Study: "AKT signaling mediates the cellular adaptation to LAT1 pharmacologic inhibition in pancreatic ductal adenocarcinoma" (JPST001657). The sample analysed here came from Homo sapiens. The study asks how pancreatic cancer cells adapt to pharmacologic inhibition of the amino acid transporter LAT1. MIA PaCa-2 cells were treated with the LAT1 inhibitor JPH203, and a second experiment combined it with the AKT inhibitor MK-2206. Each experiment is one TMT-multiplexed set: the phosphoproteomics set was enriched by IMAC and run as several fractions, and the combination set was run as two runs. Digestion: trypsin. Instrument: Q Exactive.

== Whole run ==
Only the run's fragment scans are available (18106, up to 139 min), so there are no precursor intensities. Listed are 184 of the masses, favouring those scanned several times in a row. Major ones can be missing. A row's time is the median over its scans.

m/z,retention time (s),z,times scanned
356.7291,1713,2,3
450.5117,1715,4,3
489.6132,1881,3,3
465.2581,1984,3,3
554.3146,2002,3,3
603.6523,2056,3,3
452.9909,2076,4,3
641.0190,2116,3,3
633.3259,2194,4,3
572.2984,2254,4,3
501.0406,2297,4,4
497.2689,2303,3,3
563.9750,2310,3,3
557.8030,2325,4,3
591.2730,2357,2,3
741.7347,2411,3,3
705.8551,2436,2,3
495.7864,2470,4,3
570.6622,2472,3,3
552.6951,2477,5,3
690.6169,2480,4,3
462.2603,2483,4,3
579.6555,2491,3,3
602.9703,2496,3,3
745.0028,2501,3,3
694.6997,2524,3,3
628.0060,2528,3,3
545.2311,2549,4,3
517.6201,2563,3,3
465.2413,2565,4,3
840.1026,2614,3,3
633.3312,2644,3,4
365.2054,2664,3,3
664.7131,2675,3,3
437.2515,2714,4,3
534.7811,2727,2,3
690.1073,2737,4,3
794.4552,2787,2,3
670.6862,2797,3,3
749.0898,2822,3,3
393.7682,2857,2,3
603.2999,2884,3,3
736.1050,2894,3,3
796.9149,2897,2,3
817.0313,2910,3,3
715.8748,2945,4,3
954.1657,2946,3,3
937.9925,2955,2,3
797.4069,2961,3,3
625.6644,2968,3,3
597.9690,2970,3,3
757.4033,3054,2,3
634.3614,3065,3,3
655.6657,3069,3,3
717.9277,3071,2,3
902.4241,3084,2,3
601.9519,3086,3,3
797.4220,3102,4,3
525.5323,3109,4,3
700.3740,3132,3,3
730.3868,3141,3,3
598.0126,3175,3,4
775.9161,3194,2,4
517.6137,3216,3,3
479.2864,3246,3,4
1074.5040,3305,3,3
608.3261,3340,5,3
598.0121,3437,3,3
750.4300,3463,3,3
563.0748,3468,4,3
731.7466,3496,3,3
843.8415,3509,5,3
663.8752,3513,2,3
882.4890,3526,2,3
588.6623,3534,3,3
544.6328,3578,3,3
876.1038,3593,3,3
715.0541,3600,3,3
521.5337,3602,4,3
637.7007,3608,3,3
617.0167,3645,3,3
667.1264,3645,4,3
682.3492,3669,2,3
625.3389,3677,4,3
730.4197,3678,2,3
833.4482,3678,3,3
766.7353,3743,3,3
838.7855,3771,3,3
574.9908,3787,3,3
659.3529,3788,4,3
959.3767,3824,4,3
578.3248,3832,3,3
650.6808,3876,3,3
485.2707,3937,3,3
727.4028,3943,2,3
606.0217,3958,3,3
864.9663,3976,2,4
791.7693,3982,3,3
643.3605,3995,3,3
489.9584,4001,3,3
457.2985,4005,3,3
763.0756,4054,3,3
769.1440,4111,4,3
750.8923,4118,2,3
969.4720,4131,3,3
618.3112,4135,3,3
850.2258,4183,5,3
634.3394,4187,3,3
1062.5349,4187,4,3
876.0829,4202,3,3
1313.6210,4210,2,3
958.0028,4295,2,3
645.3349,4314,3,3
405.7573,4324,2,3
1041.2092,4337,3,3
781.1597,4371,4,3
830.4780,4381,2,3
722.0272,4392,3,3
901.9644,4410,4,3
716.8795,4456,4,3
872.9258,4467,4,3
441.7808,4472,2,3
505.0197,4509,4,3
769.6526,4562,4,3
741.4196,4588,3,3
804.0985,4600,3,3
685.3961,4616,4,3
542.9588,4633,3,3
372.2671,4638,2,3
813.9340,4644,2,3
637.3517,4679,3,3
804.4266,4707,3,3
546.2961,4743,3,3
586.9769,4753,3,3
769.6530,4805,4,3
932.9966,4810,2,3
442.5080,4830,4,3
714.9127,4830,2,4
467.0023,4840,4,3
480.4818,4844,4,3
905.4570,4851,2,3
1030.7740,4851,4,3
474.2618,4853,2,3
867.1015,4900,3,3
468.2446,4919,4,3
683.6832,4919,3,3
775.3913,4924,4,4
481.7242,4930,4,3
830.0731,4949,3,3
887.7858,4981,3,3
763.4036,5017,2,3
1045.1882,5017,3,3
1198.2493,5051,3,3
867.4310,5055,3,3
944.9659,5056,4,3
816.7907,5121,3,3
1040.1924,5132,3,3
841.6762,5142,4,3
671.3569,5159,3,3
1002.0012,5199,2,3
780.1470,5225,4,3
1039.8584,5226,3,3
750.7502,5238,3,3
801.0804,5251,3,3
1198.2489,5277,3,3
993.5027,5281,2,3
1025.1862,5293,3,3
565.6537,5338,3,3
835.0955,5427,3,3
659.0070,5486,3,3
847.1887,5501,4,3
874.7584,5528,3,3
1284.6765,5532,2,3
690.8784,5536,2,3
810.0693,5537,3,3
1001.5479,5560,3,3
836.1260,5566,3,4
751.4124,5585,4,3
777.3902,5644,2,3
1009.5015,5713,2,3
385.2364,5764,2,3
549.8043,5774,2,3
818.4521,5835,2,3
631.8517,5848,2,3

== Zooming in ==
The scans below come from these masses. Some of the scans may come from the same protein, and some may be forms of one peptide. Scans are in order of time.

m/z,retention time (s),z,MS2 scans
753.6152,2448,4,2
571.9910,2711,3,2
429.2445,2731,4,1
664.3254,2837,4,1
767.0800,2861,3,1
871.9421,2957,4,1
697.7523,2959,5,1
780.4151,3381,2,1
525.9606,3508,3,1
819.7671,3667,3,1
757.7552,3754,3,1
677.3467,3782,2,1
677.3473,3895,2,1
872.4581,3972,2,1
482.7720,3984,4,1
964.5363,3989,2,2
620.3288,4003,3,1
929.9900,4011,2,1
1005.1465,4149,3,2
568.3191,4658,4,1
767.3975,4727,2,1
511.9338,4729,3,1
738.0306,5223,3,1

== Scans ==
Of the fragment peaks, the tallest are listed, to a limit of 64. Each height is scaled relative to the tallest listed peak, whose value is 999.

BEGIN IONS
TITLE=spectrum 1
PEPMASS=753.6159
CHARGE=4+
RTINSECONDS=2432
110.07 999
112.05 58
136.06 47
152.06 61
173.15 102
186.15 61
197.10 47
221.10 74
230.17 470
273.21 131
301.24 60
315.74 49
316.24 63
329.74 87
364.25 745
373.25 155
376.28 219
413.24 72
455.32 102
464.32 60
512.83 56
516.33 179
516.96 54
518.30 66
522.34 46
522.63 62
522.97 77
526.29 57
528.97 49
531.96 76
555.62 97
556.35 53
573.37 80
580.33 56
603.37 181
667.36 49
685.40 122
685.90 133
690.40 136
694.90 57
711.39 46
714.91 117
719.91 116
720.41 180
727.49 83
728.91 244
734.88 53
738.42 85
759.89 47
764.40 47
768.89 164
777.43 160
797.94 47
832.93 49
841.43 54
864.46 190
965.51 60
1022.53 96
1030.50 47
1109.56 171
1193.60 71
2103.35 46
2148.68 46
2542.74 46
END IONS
Best match: [TMT6plex]-AK[TMT6plex]S[Phospho]PISSGSGGSHM[Oxidation]SGTSSSSGM[Oxidation]K[TMT6plex]
Est. probability: 0.90
Alternatives: none close
Protein: Mediator of RNA polymerase II transcription subunit 1 (MED1, Q15648)
Identified fragments:
imm(H)	110.07
intact tag	230.17
a1	273.21
b2 2+	329.74
b3-H3PO4 2+	364.25
y1	376.28
b3 2+	413.24
b6-H3PO4 2+	512.83
y3-CH4SO	516.33
b5 2+	518.30
b7-H3PO4 2+	556.35
y3	580.33
y4-CH4SO	603.37
y4	667.36
b11-H3PO4 2+	685.40
b11-H3PO4 2+ isotope	685.90
y5-CH4SO	690.40
b3-H3PO4	727.49
b12-H3PO4 2+	728.91
b12-H2O 2+	768.89
y6-CH4SO	777.43
y6	841.43
y7-CH4SO	864.46
y8-CH4SO	965.51
y9-CH4SO	1022.53
y10-CH4SO	1109.56

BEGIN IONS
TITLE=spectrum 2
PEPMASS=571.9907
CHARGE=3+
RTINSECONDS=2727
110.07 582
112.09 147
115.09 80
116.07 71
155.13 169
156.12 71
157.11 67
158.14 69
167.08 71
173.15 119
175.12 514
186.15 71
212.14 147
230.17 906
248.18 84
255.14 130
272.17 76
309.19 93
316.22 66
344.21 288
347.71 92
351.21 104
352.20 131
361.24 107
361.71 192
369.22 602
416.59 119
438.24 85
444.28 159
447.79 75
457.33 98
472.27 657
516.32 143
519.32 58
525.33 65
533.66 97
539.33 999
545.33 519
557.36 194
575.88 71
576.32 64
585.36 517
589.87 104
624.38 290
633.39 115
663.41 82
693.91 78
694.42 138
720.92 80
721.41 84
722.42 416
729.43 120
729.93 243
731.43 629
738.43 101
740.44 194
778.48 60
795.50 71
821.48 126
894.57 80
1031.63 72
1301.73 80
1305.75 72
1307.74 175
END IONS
Best match: [TMT6plex]-NQIHVK[TMT6plex]S[Phospho]PPR
Est. probability: 0.99
Alternatives: none close
Protein: COP9 signalosome complex subunit 1 (GPS1, Q13098)
Identified fragments:
imm(H)	110.07
imm(R-NH3)	112.09
y1-H2O	157.11
y1	175.12
intact tag	230.17
y2-NH3	255.14
y2	272.17
a1	316.22
b1	344.21
y3-H2O	351.21
y3-NH3	352.20
b4 2+	361.71
y3	369.22
y4-H3PO4	438.24
a2	444.28
y6-H3PO4 2+	447.79
int(VK[TMT6plex])	457.33
b2	472.27
y7-H3PO4 2+	516.32
p-H3PO4 3+	539.33
a3	557.36
b3	585.36
b6 2+	589.87
b7-H3PO4 2+	624.38
a4	694.42
b4	722.42
y5-H3PO4	795.50
b5	821.48
y6-H3PO4	894.57
y7-H3PO4	1031.63

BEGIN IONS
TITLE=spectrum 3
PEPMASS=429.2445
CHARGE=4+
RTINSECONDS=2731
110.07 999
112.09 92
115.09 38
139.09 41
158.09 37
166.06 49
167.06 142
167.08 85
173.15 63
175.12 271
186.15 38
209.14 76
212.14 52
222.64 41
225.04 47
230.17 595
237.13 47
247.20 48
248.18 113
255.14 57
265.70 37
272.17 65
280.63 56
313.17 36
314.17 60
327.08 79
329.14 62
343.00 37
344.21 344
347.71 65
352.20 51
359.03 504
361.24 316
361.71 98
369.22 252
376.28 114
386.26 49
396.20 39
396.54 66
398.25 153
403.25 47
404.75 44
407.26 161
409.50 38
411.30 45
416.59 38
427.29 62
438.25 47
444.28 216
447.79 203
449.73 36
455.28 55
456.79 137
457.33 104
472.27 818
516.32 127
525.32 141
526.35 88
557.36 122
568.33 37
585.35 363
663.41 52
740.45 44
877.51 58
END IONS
Same neutral mass as scan 2, in a different charge state and at about the same time. The peaks in common include scan 2's b1, b2, b3, b4 2+, y1, y2 and y3.
Best match: [TMT6plex]-NQIHVK[TMT6plex]S[Phospho]PPR
Est. probability: 0.99
Alternatives: none close
Protein: COP9 signalosome complex subunit 1 (GPS1, Q13098)
Identified fragments:
imm(H)	110.07
imm(R-NH3)	112.09
y1-NH3	158.09
y1	175.12
int(HV-CO)	209.14
intact tag	230.17
int(HV)	237.13
y2-NH3	255.14
y2	272.17
b1	344.21
y3-NH3	352.20
b4 2+	361.71
y3	369.22
y5-H3PO4 2+	398.25
p-H3PO4 4+	404.75
y4-H3PO4	438.25
a2	444.28
y6-H3PO4 2+	447.79
int(VK[TMT6plex])	457.33
b2	472.27
y7-H3PO4 2+	516.32
a3	557.36
b3-NH3	568.33
b3	585.35

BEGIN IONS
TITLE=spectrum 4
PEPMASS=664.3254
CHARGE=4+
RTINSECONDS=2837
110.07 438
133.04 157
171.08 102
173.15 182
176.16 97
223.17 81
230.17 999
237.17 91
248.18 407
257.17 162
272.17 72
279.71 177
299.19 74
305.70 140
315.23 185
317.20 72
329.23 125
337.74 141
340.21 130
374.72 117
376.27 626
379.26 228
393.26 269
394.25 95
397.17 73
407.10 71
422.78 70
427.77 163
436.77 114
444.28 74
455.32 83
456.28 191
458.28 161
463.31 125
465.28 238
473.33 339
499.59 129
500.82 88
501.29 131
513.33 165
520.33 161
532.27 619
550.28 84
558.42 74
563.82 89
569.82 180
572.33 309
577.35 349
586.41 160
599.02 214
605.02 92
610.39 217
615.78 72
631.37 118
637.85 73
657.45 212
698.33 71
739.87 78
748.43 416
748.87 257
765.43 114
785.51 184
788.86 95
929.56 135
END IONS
Best match: [TMT6plex]-SPSHS[Phospho]SSNRPFTPPTSTGGSK[TMT6plex]
Est. probability: 0.40
Alternatives: [TMT6plex]-SPSHSSSNRPFT[Phospho]PPTSTGGSK[TMT6plex] (0.20); [TMT6plex]-SPSHSS[Phospho]SNRPFTPPTSTGGSK[TMT6plex] (0.10); [TMT6plex]-SPSHSSS[Phospho]NRPFTPPTSTGGSK[TMT6plex] (0.05)
The peaks do not settle the modification site.
Protein: Mediator of RNA polymerase II transcription subunit 1 (MED1, Q15648), if the peptide is right
Identified fragments (top candidate):
imm(H)	110.07
intact tag	230.17
b1	317.20
y1	376.27
y2	463.31
b3	501.29
y3	520.33
y4	577.35
b12-H3PO4 2+	748.87
y6	765.43
b12-H2O 2+	788.86

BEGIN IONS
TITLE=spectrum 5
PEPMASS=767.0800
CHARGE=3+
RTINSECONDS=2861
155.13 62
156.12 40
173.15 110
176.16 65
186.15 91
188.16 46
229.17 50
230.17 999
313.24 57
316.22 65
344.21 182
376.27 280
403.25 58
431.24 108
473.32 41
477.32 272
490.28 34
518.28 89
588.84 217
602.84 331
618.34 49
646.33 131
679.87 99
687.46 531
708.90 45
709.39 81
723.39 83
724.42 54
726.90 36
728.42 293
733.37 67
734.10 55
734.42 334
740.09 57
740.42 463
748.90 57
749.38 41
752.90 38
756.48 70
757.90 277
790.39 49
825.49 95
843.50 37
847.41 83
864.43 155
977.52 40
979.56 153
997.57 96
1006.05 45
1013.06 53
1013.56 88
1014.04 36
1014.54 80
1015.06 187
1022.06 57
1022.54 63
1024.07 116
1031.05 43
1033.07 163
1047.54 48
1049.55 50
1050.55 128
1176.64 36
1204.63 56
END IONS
Best match: [TMT6plex]-NSSQSGGK[TMT6plex]PGSS[Phospho]PITK[TMT6plex]
Est. probability: 0.98
Alternatives: none close
Protein: Mediator of RNA polymerase II transcription subunit 1 (MED1, Q15648)
Identified fragments:
intact tag	230.17
a1	316.22
b1	344.21
y1	376.27
a2	403.25
b2	431.24
y2	477.32
a3	490.28
b3	518.28
b8 2+	602.84
a4	618.34
b4	646.33
b10 2+	679.87
y4	687.46
b11 2+	723.39
b5	733.37
p-H3PO4 3+	734.42
y5-H3PO4	756.48
b12-H3PO4 2+	757.90
b6	790.39
b7	847.41

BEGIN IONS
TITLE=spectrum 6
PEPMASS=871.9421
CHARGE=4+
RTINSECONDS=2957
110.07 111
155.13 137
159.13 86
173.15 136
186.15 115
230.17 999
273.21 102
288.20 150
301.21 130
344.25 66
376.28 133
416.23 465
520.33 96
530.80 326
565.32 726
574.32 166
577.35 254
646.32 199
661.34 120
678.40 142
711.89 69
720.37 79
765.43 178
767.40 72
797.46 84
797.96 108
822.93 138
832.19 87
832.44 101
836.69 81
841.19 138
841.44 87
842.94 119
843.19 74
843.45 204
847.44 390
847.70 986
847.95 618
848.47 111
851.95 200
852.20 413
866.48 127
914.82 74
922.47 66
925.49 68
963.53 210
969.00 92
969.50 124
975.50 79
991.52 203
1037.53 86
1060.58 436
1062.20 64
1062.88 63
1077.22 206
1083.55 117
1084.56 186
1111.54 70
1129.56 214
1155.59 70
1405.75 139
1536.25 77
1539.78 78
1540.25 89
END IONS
Best match: [TMT6plex]-ADTEGK[TMT6plex]S[Phospho]PSHSSSNRPFTPPTSTGGSK[TMT6plex]
Est. probability: 0.95
Alternatives: none close
Protein: Mediator of RNA polymerase II transcription subunit 1 (MED1, Q15648)
Identified fragments:
imm(H)	110.07
intact tag	230.17
a1	273.21
b1	301.21
y1	376.28
b2	416.23
y3	520.33
b6 2+	530.80
b7-H3PO4 2+	565.32
y4	577.35
b4	646.32
y5	678.40
y6	765.43
p-H3PO4 4+	847.44
p-H3PO4 4+ isotope	847.70
p-H3PO4 4+ 2nd isotope	847.95
y7-H2O	848.47
y7	866.48
y16 2+	925.49
y8	963.53
y17 2+	969.00
y17 2+ isotope	969.50
b15-H3PO4 2+	991.52
y18 2+	1037.53
y20 2+	1129.56
y12	1405.75

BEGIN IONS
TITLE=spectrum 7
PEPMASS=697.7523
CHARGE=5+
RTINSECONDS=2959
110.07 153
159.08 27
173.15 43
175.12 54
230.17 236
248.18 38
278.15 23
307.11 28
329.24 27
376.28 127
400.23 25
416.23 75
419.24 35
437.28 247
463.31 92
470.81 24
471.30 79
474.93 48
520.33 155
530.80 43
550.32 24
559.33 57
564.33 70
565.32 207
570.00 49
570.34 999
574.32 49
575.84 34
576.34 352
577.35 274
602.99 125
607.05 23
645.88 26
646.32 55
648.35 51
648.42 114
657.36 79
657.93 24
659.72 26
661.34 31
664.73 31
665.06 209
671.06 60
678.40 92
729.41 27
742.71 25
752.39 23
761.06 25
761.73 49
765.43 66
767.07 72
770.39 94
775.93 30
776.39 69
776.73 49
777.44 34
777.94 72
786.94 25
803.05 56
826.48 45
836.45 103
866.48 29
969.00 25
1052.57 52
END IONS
The same neutral mass as scan 6, in a different charge state and at about the same time. Shared peaks include that scan's b6 2+, y1, y3, y4, y5, y6, y7 and y17 2+.
Best match: [TMT6plex]-ADTEGK[TMT6plex]S[Phospho]PSHSSSNRPFTPPTSTGGSK[TMT6plex]
Est. probability: 0.75
Alternatives: [TMT6plex]-ADTEGK[TMT6plex]SPS[Phospho]HSSSNRPFTPPTSTGGSK[TMT6plex] (0.15)
The peaks do not settle the modification site.
Protein: Mediator of RNA polymerase II transcription subunit 1 (MED1, Q15648)
Identified fragments (top candidate):
imm(H)	110.07
intact tag	230.17
y1	376.28
b2	416.23
y2	463.31
y3	520.33
b6 2+	530.80
b7-H3PO4 2+	565.32
y4	577.35
b4	646.32
b9-H3PO4 2+	657.36
y5	678.40
y6	765.43
y7	866.48
y17 2+	969.00

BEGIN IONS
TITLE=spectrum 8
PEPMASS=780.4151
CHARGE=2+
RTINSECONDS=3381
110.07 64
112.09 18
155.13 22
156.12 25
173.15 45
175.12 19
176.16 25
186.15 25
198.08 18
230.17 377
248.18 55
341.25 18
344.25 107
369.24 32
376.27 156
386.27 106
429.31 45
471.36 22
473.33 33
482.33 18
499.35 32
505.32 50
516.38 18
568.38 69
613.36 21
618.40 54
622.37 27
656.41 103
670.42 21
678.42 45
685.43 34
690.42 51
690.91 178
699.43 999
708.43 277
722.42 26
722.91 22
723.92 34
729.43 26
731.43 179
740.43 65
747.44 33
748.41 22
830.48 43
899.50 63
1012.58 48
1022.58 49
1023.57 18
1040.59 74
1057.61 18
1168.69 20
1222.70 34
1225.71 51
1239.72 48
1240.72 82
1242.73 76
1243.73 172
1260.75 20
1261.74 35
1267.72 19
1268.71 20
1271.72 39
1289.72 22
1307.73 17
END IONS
Best match: [TMT6plex]-RLS[Phospho]M[Oxidation]EIEK[TMT6plex]
Est. probability: 0.99
Alternatives: none close
Protein: Merlin (NF2, P35240)
Identified fragments:
imm(R-NH3)	112.09
intact tag	230.17
y1	376.27
b1	386.27
a2	471.36
b2-NH3	482.33
b2	499.35
y2	505.32
b3-H3PO4	568.38
y3	618.40
y4-H2O	729.43
p-H3PO4 2+	731.43
y4	747.44
p-CH4SO 2+	748.41
y5-CH4SO	830.48

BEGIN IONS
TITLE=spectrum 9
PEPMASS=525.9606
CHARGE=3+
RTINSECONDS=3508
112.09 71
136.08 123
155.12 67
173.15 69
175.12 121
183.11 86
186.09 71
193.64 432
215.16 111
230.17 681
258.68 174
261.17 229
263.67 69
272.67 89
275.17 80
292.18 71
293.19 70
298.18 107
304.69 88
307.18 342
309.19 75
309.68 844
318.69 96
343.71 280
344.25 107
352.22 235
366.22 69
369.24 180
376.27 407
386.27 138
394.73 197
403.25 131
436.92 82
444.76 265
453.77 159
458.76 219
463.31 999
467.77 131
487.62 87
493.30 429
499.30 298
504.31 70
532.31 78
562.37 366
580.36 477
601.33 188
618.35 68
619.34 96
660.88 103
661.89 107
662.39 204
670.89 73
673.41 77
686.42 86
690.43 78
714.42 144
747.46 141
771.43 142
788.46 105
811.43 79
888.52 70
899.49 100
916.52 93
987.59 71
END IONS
Best match: [TMT6plex]-RYS[Phospho]LGQVSK[TMT6plex]
Est. probability: 0.99
Alternatives: none close
Protein: Ventricular zone-expressed PH domain-containing protein homolog 1 (VEPH1, Q14D04)
Identified fragments:
imm(R-NH3)	112.09
imm(Y)	136.08
int(GQ)	186.09
b1 2+	193.64
intact tag	230.17
b2 2+	275.17
b3-H3PO4 2+	309.68
b4-H3PO4 2+	366.22
y1	376.27
b1	386.27
b5-H3PO4 2+	394.73
b6-H3PO4 2+	458.76
y2	463.31
p-H3PO4 3+	493.30
b2-NH3	532.31
y3	562.37
b3-H3PO4	618.35
y4-NH3	673.41
y4	690.43
y5	747.46
b5-H3PO4	788.46
b6-H3PO4	916.52

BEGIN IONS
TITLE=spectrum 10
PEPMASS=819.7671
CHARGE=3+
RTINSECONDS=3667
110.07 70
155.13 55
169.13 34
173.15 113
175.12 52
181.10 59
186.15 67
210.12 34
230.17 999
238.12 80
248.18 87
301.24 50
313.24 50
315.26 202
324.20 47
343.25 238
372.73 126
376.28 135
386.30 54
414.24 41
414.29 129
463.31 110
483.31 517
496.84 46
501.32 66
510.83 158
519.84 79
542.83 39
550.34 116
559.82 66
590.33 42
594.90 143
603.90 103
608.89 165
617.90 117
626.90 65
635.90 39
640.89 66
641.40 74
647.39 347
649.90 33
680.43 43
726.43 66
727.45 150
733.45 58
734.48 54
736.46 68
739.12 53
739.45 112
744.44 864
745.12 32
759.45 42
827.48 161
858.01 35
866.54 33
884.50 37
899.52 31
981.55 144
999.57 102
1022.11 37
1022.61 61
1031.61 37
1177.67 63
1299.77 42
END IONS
Best match: [TMT6plex]-LAS[Phospho]PM[Oxidation]K[TMT6plex]PVPGT[Phospho]PPSSK[TMT6plex]
Est. probability: 0.99
Alternatives: none close
Protein: Mediator of RNA polymerase II transcription subunit 1 (MED1, Q15648)
Identified fragments:
intact tag	230.17
a1	315.26
y4 2+	324.20
b1	343.25
y5 2+	372.73
y1	376.28
a2	386.30
y6-H3PO4 2+	414.24
b2	414.29
y2	463.31
b3-H3PO4	483.31
b6-H3PO4 2+	542.83
y3	550.34
b8-H3PO4 2+	640.89
b8-H3PO4 2+ isotope	641.40
y4	647.39
y5-H2O	726.43
y5	744.44
y6-H3PO4	827.48
y7-H3PO4	884.50
y8-H3PO4	981.55
y10-H3PO4	1177.67

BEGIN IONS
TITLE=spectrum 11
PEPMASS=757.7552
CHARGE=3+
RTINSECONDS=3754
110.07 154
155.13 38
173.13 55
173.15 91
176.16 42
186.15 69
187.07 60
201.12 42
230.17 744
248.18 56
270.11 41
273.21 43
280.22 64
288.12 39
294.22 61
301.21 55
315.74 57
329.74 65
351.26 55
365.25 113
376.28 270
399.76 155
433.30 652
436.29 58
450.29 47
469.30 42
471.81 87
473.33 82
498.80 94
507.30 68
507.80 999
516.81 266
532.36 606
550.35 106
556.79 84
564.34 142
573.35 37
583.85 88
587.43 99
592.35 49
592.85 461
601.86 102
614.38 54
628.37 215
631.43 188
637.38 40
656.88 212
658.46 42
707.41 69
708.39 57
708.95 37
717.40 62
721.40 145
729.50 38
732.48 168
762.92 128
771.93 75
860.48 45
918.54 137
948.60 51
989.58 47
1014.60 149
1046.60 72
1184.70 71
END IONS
Best match: [TMT6plex]-K[TMT6plex]AAS[Phospho]TDLGAGETVVGK[TMT6plex]
Est. probability: 0.95
Alternatives: none close
Protein: R3H domain-containing protein 1 (R3HDM1, Q15032)
Identified fragments:
int(TV-CO)	173.13
int(GE)	187.07
int(TV)	201.12
intact tag	230.17
int(GET-H2O)	270.11
int(GET)	288.12
b1 2+	294.22
b2 2+	329.74
b3 2+	365.25
y1	376.28
b4-H3PO4 2+	399.76
y2	433.30
b5-H3PO4 2+	450.29
b6-H3PO4 2+	507.80
y3	532.36
b6 2+	556.79
b7-H3PO4 2+	564.34
b1	587.43
b8-H3PO4 2+	592.85
b9-H3PO4 2+	628.37
y4	631.43
b10-H3PO4 2+	656.88
b2	658.46
b11-H3PO4 2+	721.40
b3	729.50
y5	732.48
b12-H3PO4 2+	771.93
y7	918.54
y8	989.58
b6-H3PO4	1014.60
y9	1046.60
b8-H3PO4	1184.70

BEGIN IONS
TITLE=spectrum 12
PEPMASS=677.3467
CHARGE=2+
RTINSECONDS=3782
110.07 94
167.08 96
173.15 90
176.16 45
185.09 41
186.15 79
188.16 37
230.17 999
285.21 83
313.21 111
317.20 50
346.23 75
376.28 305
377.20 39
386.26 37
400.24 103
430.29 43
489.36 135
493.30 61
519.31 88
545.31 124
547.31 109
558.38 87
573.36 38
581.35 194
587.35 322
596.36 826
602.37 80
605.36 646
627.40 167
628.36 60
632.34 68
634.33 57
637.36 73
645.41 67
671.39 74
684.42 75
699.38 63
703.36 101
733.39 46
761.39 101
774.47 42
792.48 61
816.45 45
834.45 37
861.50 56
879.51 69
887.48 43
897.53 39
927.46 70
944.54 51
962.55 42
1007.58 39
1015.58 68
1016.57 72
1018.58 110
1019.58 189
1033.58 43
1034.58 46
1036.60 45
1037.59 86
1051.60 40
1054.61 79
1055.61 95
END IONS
Best match: [TMT6plex]-M[Oxidation]SFSS[Phospho]LK[TMT6plex]
Est. probability: 0.85
Alternatives: [TMT6plex]-M[Oxidation]SFS[Phospho]SLK[TMT6plex] (0.05)
The peaks do not settle the modification site.
Protein: Merlin (NF2, P35240)
Identified fragments (top candidate):
intact tag	230.17
y1	376.28
b1	377.20
b2-CH4SO	400.24
y2	489.36
b3-CH4SO	547.31
y3-H3PO4	558.38
p-H3PO4 2+	628.36
y4-H3PO4	645.41
y5-H3PO4	792.48
y6-H3PO4	879.51

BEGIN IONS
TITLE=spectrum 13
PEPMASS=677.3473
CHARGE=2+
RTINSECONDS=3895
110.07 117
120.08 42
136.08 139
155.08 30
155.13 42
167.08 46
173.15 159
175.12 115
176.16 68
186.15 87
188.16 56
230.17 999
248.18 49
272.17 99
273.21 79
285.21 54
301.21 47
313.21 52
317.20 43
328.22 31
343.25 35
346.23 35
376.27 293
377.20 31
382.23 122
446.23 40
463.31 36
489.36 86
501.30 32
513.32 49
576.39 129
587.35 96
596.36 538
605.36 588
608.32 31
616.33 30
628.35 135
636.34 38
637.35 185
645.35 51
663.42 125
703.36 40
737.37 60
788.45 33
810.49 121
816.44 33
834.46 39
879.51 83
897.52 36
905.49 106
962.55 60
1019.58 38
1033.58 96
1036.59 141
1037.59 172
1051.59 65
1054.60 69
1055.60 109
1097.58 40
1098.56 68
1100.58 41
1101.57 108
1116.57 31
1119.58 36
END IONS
The same precursor as scan 12, but 2 min later. A modification may sit on another residue here, which would move the fragments between the two sites. Shared peaks include scan 12's b1, y1 and y2.
Best match: [TMT6plex]-M[Oxidation]S[Phospho]FSSLK[TMT6plex]
Est. probability: 0.90
Alternatives: none close
Protein: Merlin (NF2, P35240)
Identified fragments:
imm(F)	120.08
intact tag	230.17
y1	376.27
b1	377.20
b2-H3PO4	446.23
y2	489.36
y3	576.39
p-CH4SO 2+	645.35
y4	663.42
y5	810.49
y6-H3PO4	879.51

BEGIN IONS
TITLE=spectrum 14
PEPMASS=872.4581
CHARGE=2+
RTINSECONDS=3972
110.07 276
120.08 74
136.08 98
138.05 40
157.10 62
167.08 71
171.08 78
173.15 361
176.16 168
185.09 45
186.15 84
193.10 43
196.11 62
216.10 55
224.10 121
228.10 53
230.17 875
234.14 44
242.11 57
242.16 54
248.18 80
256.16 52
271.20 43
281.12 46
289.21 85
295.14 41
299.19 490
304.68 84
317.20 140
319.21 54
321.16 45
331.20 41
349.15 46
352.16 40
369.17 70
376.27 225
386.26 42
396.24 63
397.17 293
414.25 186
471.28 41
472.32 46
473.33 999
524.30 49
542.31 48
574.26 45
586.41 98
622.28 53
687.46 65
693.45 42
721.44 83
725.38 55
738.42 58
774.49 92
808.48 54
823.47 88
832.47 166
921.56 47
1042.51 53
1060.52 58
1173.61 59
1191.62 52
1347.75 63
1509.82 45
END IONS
Best match: [TMT6plex]-S[Phospho]PGASNFSTLPK[TMT6plex]
Est. probability: 0.80
Alternatives: [TMT6plex]-SPGAS[Phospho]NFSTLPK[TMT6plex] (0.20)
The peaks do not settle the modification site.
Protein: Ubiquitin carboxyl-terminal hydrolase 15 (USP15, Q9Y4E8)
Identified fragments (top candidate):
imm(F)	120.08
int(GAS)	216.10
intact tag	230.17
int(SNF)	349.15
a1	369.17
y1	376.27
b2-H3PO4	396.24
b1	397.17
y2	473.33
b4-H3PO4	524.30
int(PGASNF)	574.26
y3	586.41
b4	622.28
y4	687.46
b6-H3PO4	725.38
y5	774.49
p-H3PO4 2+	823.47
y6	921.56
b9-H3PO4	1060.52
b10-H3PO4	1173.61
y11	1347.75

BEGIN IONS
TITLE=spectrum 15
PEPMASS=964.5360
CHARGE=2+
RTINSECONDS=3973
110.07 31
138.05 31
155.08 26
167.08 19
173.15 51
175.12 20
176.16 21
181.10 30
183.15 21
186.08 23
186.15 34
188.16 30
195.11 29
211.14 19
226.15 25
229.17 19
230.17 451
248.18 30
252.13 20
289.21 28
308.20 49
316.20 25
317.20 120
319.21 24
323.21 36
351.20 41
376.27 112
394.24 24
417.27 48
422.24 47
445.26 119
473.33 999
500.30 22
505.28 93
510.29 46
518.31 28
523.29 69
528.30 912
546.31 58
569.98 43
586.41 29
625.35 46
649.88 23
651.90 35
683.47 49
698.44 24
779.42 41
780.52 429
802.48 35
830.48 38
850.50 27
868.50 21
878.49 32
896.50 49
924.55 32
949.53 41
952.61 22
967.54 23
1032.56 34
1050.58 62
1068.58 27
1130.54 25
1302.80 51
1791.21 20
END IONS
Best match: [TMT6plex]-SQT[Phospho]PPGVATPPIPK[TMT6plex]
Est. probability: 0.95
Alternatives: none close
Protein: Mediator of RNA polymerase II transcription subunit 1 (MED1, Q15648)
Identified fragments:
int(PG)	155.08
int(PI-CO)	183.15
int(PP)	195.11
int(PI)	211.14
intact tag	230.17
int(PPG)	252.13
a1	289.21
int(PPI)	308.20
b1	317.20
int(PPGV)	351.20
y1	376.27
a2	417.27
int(PPGVA)	422.24
b2	445.26
y2	473.33
int(PPGVAT)	523.29
b3-H3PO4	528.30
y3	586.41
b4-H3PO4	625.35
y11 2+	651.90
y4	683.47
b6-H3PO4	779.42
y5	780.52
b7-H3PO4	878.49
b8-H3PO4	949.53
y7	952.61
b9-H3PO4	1050.58
b9-H2O	1130.54
y11	1302.80

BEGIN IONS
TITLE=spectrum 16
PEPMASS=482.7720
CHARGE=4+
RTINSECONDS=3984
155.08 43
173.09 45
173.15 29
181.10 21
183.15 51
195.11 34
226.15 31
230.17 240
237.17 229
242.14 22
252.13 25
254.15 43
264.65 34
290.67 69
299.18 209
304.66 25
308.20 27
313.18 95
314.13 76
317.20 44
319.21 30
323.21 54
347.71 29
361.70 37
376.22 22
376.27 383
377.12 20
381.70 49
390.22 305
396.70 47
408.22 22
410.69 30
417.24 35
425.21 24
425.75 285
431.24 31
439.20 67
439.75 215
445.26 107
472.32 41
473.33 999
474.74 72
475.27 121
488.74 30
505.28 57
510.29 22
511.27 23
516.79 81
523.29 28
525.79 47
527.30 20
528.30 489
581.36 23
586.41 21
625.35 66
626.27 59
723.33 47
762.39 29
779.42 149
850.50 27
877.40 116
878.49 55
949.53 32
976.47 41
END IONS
Same neutral mass as scan 15, in a different charge state and at about the same time. The peaks in common include scan 15's b1, b2, y1, y2 and y3.
Best match: [TMT6plex]-SQT[Phospho]PPGVATPPIPK[TMT6plex]
Est. probability: 0.99
Alternatives: none close
Protein: Mediator of RNA polymerase II transcription subunit 1 (MED1, Q15648)
Identified fragments:
int(PG)	155.08
int(AT)	173.09
int(PP)	195.11
intact tag	230.17
y2 2+	237.17
int(PPG)	252.13
int(PGV)	254.15
int(PPI)	308.20
b1	317.20
y1	376.27
b2	445.26
y2	473.33
int(PPGVAT)	523.29
b3-H3PO4	528.30
y3	586.41
b4-H3PO4	625.35
b3	626.27
b4	723.33
b6-H3PO4	779.42
b6	877.40
b7-H3PO4	878.49
b8-H3PO4	949.53
b7	976.47

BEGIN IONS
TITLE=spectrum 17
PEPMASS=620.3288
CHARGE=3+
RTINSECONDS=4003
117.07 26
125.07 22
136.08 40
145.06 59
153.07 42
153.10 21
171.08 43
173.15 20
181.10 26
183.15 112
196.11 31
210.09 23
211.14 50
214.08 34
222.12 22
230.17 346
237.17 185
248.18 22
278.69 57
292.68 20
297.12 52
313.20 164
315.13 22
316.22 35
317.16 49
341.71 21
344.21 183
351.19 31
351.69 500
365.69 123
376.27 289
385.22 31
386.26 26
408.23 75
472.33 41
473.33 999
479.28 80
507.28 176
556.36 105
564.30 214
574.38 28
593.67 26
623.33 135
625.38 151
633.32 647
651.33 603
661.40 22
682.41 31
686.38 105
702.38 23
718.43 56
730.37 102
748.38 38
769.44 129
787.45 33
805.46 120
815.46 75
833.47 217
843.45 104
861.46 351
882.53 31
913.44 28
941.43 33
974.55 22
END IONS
Best match: [TMT6plex]-NYGSPLIS[Phospho]GSTPK[TMT6plex]
Est. probability: 0.85
Alternatives: [TMT6plex]-NYGS[Phospho]PLISGSTPK[TMT6plex] (0.15)
The peaks do not settle the modification site.
Protein: Mediator of RNA polymerase II transcription subunit 1 (MED1, Q15648)
Identified fragments (top candidate):
int(GS-CO)	117.07
imm(Y)	136.08
int(GS)	145.06
int(PL-CO)	183.15
int(PL)	211.14
intact tag	230.17
y2 2+	237.17
y3-H2O 2+	278.69
a1	316.22
b1	344.21
y1	376.27
y2	473.33
a2	479.28
b2	507.28
y3-H2O	556.36
b3	564.30
y3	574.38
a4	623.33
b4-H2O	633.32
b4	651.33
y4	661.40
y5	718.43
b5-H2O	730.37
b5	748.38
y6-H3PO4	787.45
a6	833.47
b6-H2O	843.45
b6	861.46
b7	974.55

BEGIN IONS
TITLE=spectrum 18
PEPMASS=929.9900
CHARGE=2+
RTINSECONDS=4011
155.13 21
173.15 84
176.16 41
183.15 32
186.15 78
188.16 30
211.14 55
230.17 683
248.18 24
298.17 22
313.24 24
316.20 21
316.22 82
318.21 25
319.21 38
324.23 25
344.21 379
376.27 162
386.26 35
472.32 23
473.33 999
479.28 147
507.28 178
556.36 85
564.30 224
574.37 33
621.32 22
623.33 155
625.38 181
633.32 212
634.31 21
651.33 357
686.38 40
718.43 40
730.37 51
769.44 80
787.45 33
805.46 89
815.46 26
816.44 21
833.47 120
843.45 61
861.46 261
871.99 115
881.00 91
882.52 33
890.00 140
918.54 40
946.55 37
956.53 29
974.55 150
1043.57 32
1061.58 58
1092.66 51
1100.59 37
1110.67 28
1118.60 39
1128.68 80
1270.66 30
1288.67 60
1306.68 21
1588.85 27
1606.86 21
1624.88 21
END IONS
The same neutral mass as scan 17, in a different charge state and at about the same time. A modification may sit on another residue here, which would move the fragments between the two sites. Recurring here: that scan's b1, b2, b3, y1, y2, y3 and y5.
Best match: [TMT6plex]-NYGS[Phospho]PLISGSTPK[TMT6plex]
Est. probability: 0.65
Alternatives: [TMT6plex]-NYGSPLISGS[Phospho]TPK[TMT6plex] (0.15); [TMT6plex]-NYGSPLIS[Phospho]GSTPK[TMT6plex] (0.10); [TMT6plex]-NYGSPLISGST[Phospho]PK[TMT6plex] (0.05)
The peaks do not settle the modification site.
Protein: Mediator of RNA polymerase II transcription subunit 1 (MED1, Q15648)
Identified fragments (top candidate):
int(PL-CO)	183.15
int(PL)	211.14
intact tag	230.17
a1	316.22
int(PLI)	324.23
b1	344.21
y1	376.27
y2	473.33
a2	479.28
b2	507.28
y3-H2O	556.36
b3	564.30
y3	574.37
b4-H3PO4	633.32
y5	718.43
b5-H3PO4	730.37
y6-H2O	787.45
y6	805.46
b6-H3PO4	843.45
p-H3PO4 2+	881.00
y7	918.54
b7-H3PO4	956.53
b8-H3PO4	1043.57
b9-H3PO4	1100.59
y9-H2O	1110.67
y9	1128.68
b11-H3PO4	1288.67

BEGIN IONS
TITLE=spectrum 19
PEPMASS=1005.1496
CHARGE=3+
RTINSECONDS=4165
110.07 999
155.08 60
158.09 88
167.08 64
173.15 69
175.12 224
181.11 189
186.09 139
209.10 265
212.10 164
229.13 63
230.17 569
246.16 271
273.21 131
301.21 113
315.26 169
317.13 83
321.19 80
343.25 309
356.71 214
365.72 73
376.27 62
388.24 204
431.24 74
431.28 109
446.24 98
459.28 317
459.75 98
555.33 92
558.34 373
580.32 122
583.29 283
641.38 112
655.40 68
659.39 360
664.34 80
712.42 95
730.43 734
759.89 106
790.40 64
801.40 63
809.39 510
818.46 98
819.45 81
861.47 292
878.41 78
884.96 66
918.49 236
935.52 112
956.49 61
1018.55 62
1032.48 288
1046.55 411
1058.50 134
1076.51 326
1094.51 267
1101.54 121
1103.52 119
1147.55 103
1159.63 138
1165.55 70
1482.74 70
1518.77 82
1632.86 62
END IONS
Best match: [TMT6plex]-ASAVTAMGQLSSQGLHAPTS[Phospho]PEHAEAR
Est. probability: 0.95
Alternatives: none close
Protein: Integrator complex assembly factor BRAT1 (BRAT1, Q6PJG6)
Identified fragments:
imm(H)	110.07
y1-NH3	158.09
y1	175.12
int(HA-CO)	181.11
int(GQ)	186.09
int(HA)	209.10
y2-NH3	229.13
intact tag	230.17
y2	246.16
a1	273.21
b1	301.21
int(MGQ)	317.13
b2	388.24
a3	431.28
y4	446.24
b3	459.28
b4	558.34
y5	583.29
b5-H2O	641.38
b5	659.39
b6-H2O	712.42
b6	730.43
y7	809.39
b7	861.47
y8-H3PO4	878.41
b16 2+	884.96
b8	918.49
a9	1018.55
b9	1046.55
y10-H3PO4	1076.51
b20-NH3 2+	1094.51
y11-H3PO4	1147.55
b10	1159.63
b14	1518.77

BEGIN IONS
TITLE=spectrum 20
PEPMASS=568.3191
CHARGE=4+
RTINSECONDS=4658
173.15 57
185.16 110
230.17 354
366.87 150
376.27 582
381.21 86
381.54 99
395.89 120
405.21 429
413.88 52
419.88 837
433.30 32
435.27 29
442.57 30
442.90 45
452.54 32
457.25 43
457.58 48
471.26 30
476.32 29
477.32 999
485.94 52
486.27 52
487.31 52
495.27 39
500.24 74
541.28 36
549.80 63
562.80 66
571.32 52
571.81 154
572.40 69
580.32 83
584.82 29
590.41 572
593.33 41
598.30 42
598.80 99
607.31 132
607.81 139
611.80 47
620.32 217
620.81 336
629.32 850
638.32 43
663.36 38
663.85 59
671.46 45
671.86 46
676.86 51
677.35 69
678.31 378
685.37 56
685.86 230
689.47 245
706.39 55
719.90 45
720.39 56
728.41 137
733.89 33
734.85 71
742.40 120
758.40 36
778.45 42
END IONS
Best match: [TMT6plex]-S[Phospho]TSRDRLDDIIVLTK[TMT6plex]
Est. probability: 0.50
Alternatives: [TMT6plex]-ST[Phospho]SRDRLDDIIVLTK[TMT6plex] (0.25); [TMT6plex]-STS[Phospho]RDRLDDIIVLTK[TMT6plex] (0.20)
The peaks do not settle the modification site.
Protein: LysM and putative peptidoglycan-binding domain-containing protein 3 (LYSMD3, Q7Z3D4)
Identified fragments (top candidate):
intact tag	230.17
y1	376.27
b9 3+	452.54
y2	477.32
int(DRLD)	500.24
b8-H3PO4 2+	571.81
y3-H2O	572.40
y3	590.41
b9-H3PO4 2+	629.32
y4-H2O	671.46
b9 2+	678.31
b10-H3PO4 2+	685.86
y4	689.47
b10 2+	734.85
b11-H3PO4 2+	742.40
b5-H3PO4	758.40

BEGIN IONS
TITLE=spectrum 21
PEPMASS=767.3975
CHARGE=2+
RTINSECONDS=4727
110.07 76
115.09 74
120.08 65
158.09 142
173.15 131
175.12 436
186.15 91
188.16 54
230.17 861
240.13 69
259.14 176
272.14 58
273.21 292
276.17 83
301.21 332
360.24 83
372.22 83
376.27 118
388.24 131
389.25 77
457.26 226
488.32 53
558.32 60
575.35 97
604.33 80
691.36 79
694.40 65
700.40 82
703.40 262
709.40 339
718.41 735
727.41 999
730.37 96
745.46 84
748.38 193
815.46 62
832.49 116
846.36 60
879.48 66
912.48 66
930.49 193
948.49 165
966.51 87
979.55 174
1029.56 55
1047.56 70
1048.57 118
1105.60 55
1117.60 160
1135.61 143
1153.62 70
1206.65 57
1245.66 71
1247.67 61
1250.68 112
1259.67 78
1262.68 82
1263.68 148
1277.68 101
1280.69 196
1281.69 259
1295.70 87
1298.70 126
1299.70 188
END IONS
Best match: [TMT6plex]-ASS[Phospho]FSGISVLTR
Est. probability: 0.99
Alternatives: none close
Protein: R3H domain-containing protein 1 (R3HDM1, Q15032)
Identified fragments:
imm(F)	120.08
y1-NH3	158.09
y1	175.12
intact tag	230.17
y2-NH3	259.14
a1	273.21
y2	276.17
b1	301.21
a2	360.24
y3-NH3	372.22
b2	388.24
y3	389.25
b3-H3PO4	457.26
y4	488.32
y5-NH3	558.32
y5	575.35
b4-H3PO4	604.33
b5-H3PO4	691.36
p-H3PO4 2+	718.41
y7	745.46
b6-H3PO4	748.38
y8-NH3	815.46
y8	832.49
b6	846.36
b8-H3PO4	948.49
y9	979.55
b9-H3PO4	1047.56
y10-H3PO4	1048.57
y11-H3PO4	1135.61

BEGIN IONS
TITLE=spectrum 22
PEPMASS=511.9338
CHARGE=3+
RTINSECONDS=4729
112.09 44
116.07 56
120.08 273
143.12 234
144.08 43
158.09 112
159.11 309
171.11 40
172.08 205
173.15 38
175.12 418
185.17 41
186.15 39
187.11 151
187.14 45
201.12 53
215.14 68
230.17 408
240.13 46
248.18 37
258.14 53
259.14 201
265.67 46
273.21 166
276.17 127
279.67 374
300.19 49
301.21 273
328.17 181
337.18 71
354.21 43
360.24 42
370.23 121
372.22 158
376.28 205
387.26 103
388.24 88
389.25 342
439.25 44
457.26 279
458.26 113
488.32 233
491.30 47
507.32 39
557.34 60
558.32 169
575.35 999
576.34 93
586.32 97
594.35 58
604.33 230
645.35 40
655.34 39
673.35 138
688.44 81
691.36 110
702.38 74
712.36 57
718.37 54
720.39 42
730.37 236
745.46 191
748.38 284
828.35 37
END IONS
Same neutral mass as scan 21, in a different charge state and at about the same time. Shared peaks include that scan's b1, b2, y1, y2, y3, y4, y5 and y7.
Best match: [TMT6plex]-ASS[Phospho]FSGISVLTR
Est. probability: 0.85
Alternatives: [TMT6plex]-AS[Phospho]SFSGISVLTR (0.05); [TMT6plex]-ASSFS[Phospho]GISVLTR (0.05)
The peaks do not settle the modification site.
Protein: R3H domain-containing protein 1 (R3HDM1, Q15032)
Identified fragments (top candidate):
imm(R-NH3)	112.09
imm(F)	120.08
int(GI-CO)	143.12
y1-NH3	158.09
int(SV-CO)	159.11
int(GI)	171.11
y1	175.12
int(SV)	187.11
int(LT-CO)	187.14
int(IS)	201.12
int(LT)	215.14
intact tag	230.17
int(SGI-H2O)	240.13
int(SGI)	258.14
y2-NH3	259.14
a1	273.21
y2	276.17
y5-NH3 2+	279.67
int(ISV)	300.19
b1	301.21
a2	360.24
b2-H2O	370.23
y3-NH3	372.22
b2	388.24
y3	389.25
b3-H3PO4	457.26
y4	488.32
y5-H2O	557.34
y5-NH3	558.32
y5	575.35
b4-H3PO4	604.33
y6	688.44
b5-H3PO4	691.36
y7	745.46
b6-H3PO4	748.38
b6-H2O	828.35

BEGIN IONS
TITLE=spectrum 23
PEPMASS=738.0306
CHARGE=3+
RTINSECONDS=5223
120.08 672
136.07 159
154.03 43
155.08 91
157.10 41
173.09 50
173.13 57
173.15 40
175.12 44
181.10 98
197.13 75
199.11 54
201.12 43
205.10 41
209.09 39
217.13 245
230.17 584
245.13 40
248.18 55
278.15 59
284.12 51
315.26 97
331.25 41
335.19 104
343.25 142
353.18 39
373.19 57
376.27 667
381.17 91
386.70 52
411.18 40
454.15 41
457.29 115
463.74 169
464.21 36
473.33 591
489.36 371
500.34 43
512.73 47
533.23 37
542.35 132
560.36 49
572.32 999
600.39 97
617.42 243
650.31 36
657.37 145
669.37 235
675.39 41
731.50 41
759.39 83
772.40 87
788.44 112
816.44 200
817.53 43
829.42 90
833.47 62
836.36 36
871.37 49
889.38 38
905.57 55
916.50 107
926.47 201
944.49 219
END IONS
Best match: [TMT6plex]-LNDPFQPFPGNDS[Phospho]PK[TMT6plex] with an M+1 precursor
Est. probability: 0.90
Alternatives: none close
Protein: Epidermal growth factor receptor substrate 15 (EPS15, P42566)
Identified fragments:
imm(F)	120.08
int(PG)	155.08
int(PF-CO)	217.13
intact tag	230.17
int(PF)	245.13
a1	315.26
b1	343.25
int(PFQ)	373.19
y1	376.27
b2	457.29
y2	473.33
y3-H3PO4	542.35
b3	572.32
y4-H3PO4	657.37
b4	669.37
a5	788.44
b5	816.44
a6	916.50
b6	944.49

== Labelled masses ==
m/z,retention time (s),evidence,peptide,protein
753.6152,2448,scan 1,[TMT6plex]-AK[TMT6plex]S[Phospho]PISSGSGGSHM[Oxidation]SGTSSSSGM[Oxidation]K[TMT6plex],MED1
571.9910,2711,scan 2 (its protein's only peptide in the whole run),[TMT6plex]-NQIHVK[TMT6plex]S[Phospho]PPR,GPS1 (rests on one peptide)
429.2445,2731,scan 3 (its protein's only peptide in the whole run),[TMT6plex]-NQIHVK[TMT6plex]S[Phospho]PPR,GPS1 (rests on one peptide)
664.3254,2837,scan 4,[TMT6plex]-SPSHS[Phospho]SSNRPFTPPTSTGGSK[TMT6plex] (only a guess),"MED1, if the peptide is right"
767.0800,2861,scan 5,[TMT6plex]-NSSQSGGK[TMT6plex]PGSS[Phospho]PITK[TMT6plex],MED1
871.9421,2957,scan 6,[TMT6plex]-ADTEGK[TMT6plex]S[Phospho]PSHSSSNRPFTPPTSTGGSK[TMT6plex],MED1
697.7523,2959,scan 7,[TMT6plex]-ADTEGK[TMT6plex]S[Phospho]PSHSSSNRPFTPPTSTGGSK[TMT6plex] (site uncertain),MED1
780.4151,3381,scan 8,[TMT6plex]-RLS[Phospho]M[Oxidation]EIEK[TMT6plex],NF2
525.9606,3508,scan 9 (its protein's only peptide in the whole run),[TMT6plex]-RYS[Phospho]LGQVSK[TMT6plex],VEPH1 (rests on one peptide)
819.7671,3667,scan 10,[TMT6plex]-LAS[Phospho]PM[Oxidation]K[TMT6plex]PVPGT[Phospho]PPSSK[TMT6plex],MED1
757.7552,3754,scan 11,[TMT6plex]-K[TMT6plex]AAS[Phospho]TDLGAGETVVGK[TMT6plex],R3HDM1
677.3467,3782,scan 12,[TMT6plex]-M[Oxidation]SFSS[Phospho]LK[TMT6plex] (site uncertain),NF2
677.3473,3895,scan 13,[TMT6plex]-M[Oxidation]S[Phospho]FSSLK[TMT6plex],NF2
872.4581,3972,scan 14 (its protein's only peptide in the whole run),[TMT6plex]-S[Phospho]PGASNFSTLPK[TMT6plex] (site uncertain),USP15 (rests on one peptide)
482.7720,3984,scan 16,[TMT6plex]-SQT[Phospho]PPGVATPPIPK[TMT6plex],MED1
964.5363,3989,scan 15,[TMT6plex]-SQT[Phospho]PPGVATPPIPK[TMT6plex],MED1
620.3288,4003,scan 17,[TMT6plex]-NYGSPLIS[Phospho]GSTPK[TMT6plex] (site uncertain),MED1
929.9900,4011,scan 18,[TMT6plex]-NYGS[Phospho]PLISGSTPK[TMT6plex] (site uncertain),MED1
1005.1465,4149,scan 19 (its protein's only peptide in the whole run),[TMT6plex]-ASAVTAMGQLSSQGLHAPTS[Phospho]PEHAEAR,BRAT1 (rests on one peptide)
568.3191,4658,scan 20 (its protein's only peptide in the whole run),[TMT6plex]-S[Phospho]TSRDRLDDIIVLTK[TMT6plex] (site uncertain),LYSMD3 (rests on one peptide)
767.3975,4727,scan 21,[TMT6plex]-ASS[Phospho]FSGISVLTR,R3HDM1
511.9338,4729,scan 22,[TMT6plex]-ASS[Phospho]FSGISVLTR (site uncertain),R3HDM1
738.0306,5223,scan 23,[TMT6plex]-LNDPFQPFPGNDS[Phospho]PK[TMT6plex] with an M+1 precursor,EPS15

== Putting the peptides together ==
- Scans 1, 5, 6, 7, 10, 15, 16, 17 and 18: 6 peptides of Mediator of RNA polymerase II transcription subunit 1 (MED1, Q15648). These scans cover residues 1015-1041, 1049-1062, 1145-1160, 1205-1244 and 1430-1442 of its 1581 residues. Scan 4 may belong here too.
- Scans 8, 12 and 13: 2 peptides of Merlin (NF2, P35240). These scans cover residues 9-15 and 516-523 of its 595 residues.
- Scans 11, 21 and 22: 2 peptides of R3H domain-containing protein 1 (R3HDM1, Q15032). These scans cover residues 379-390 and 970-985 of its 1099 residues.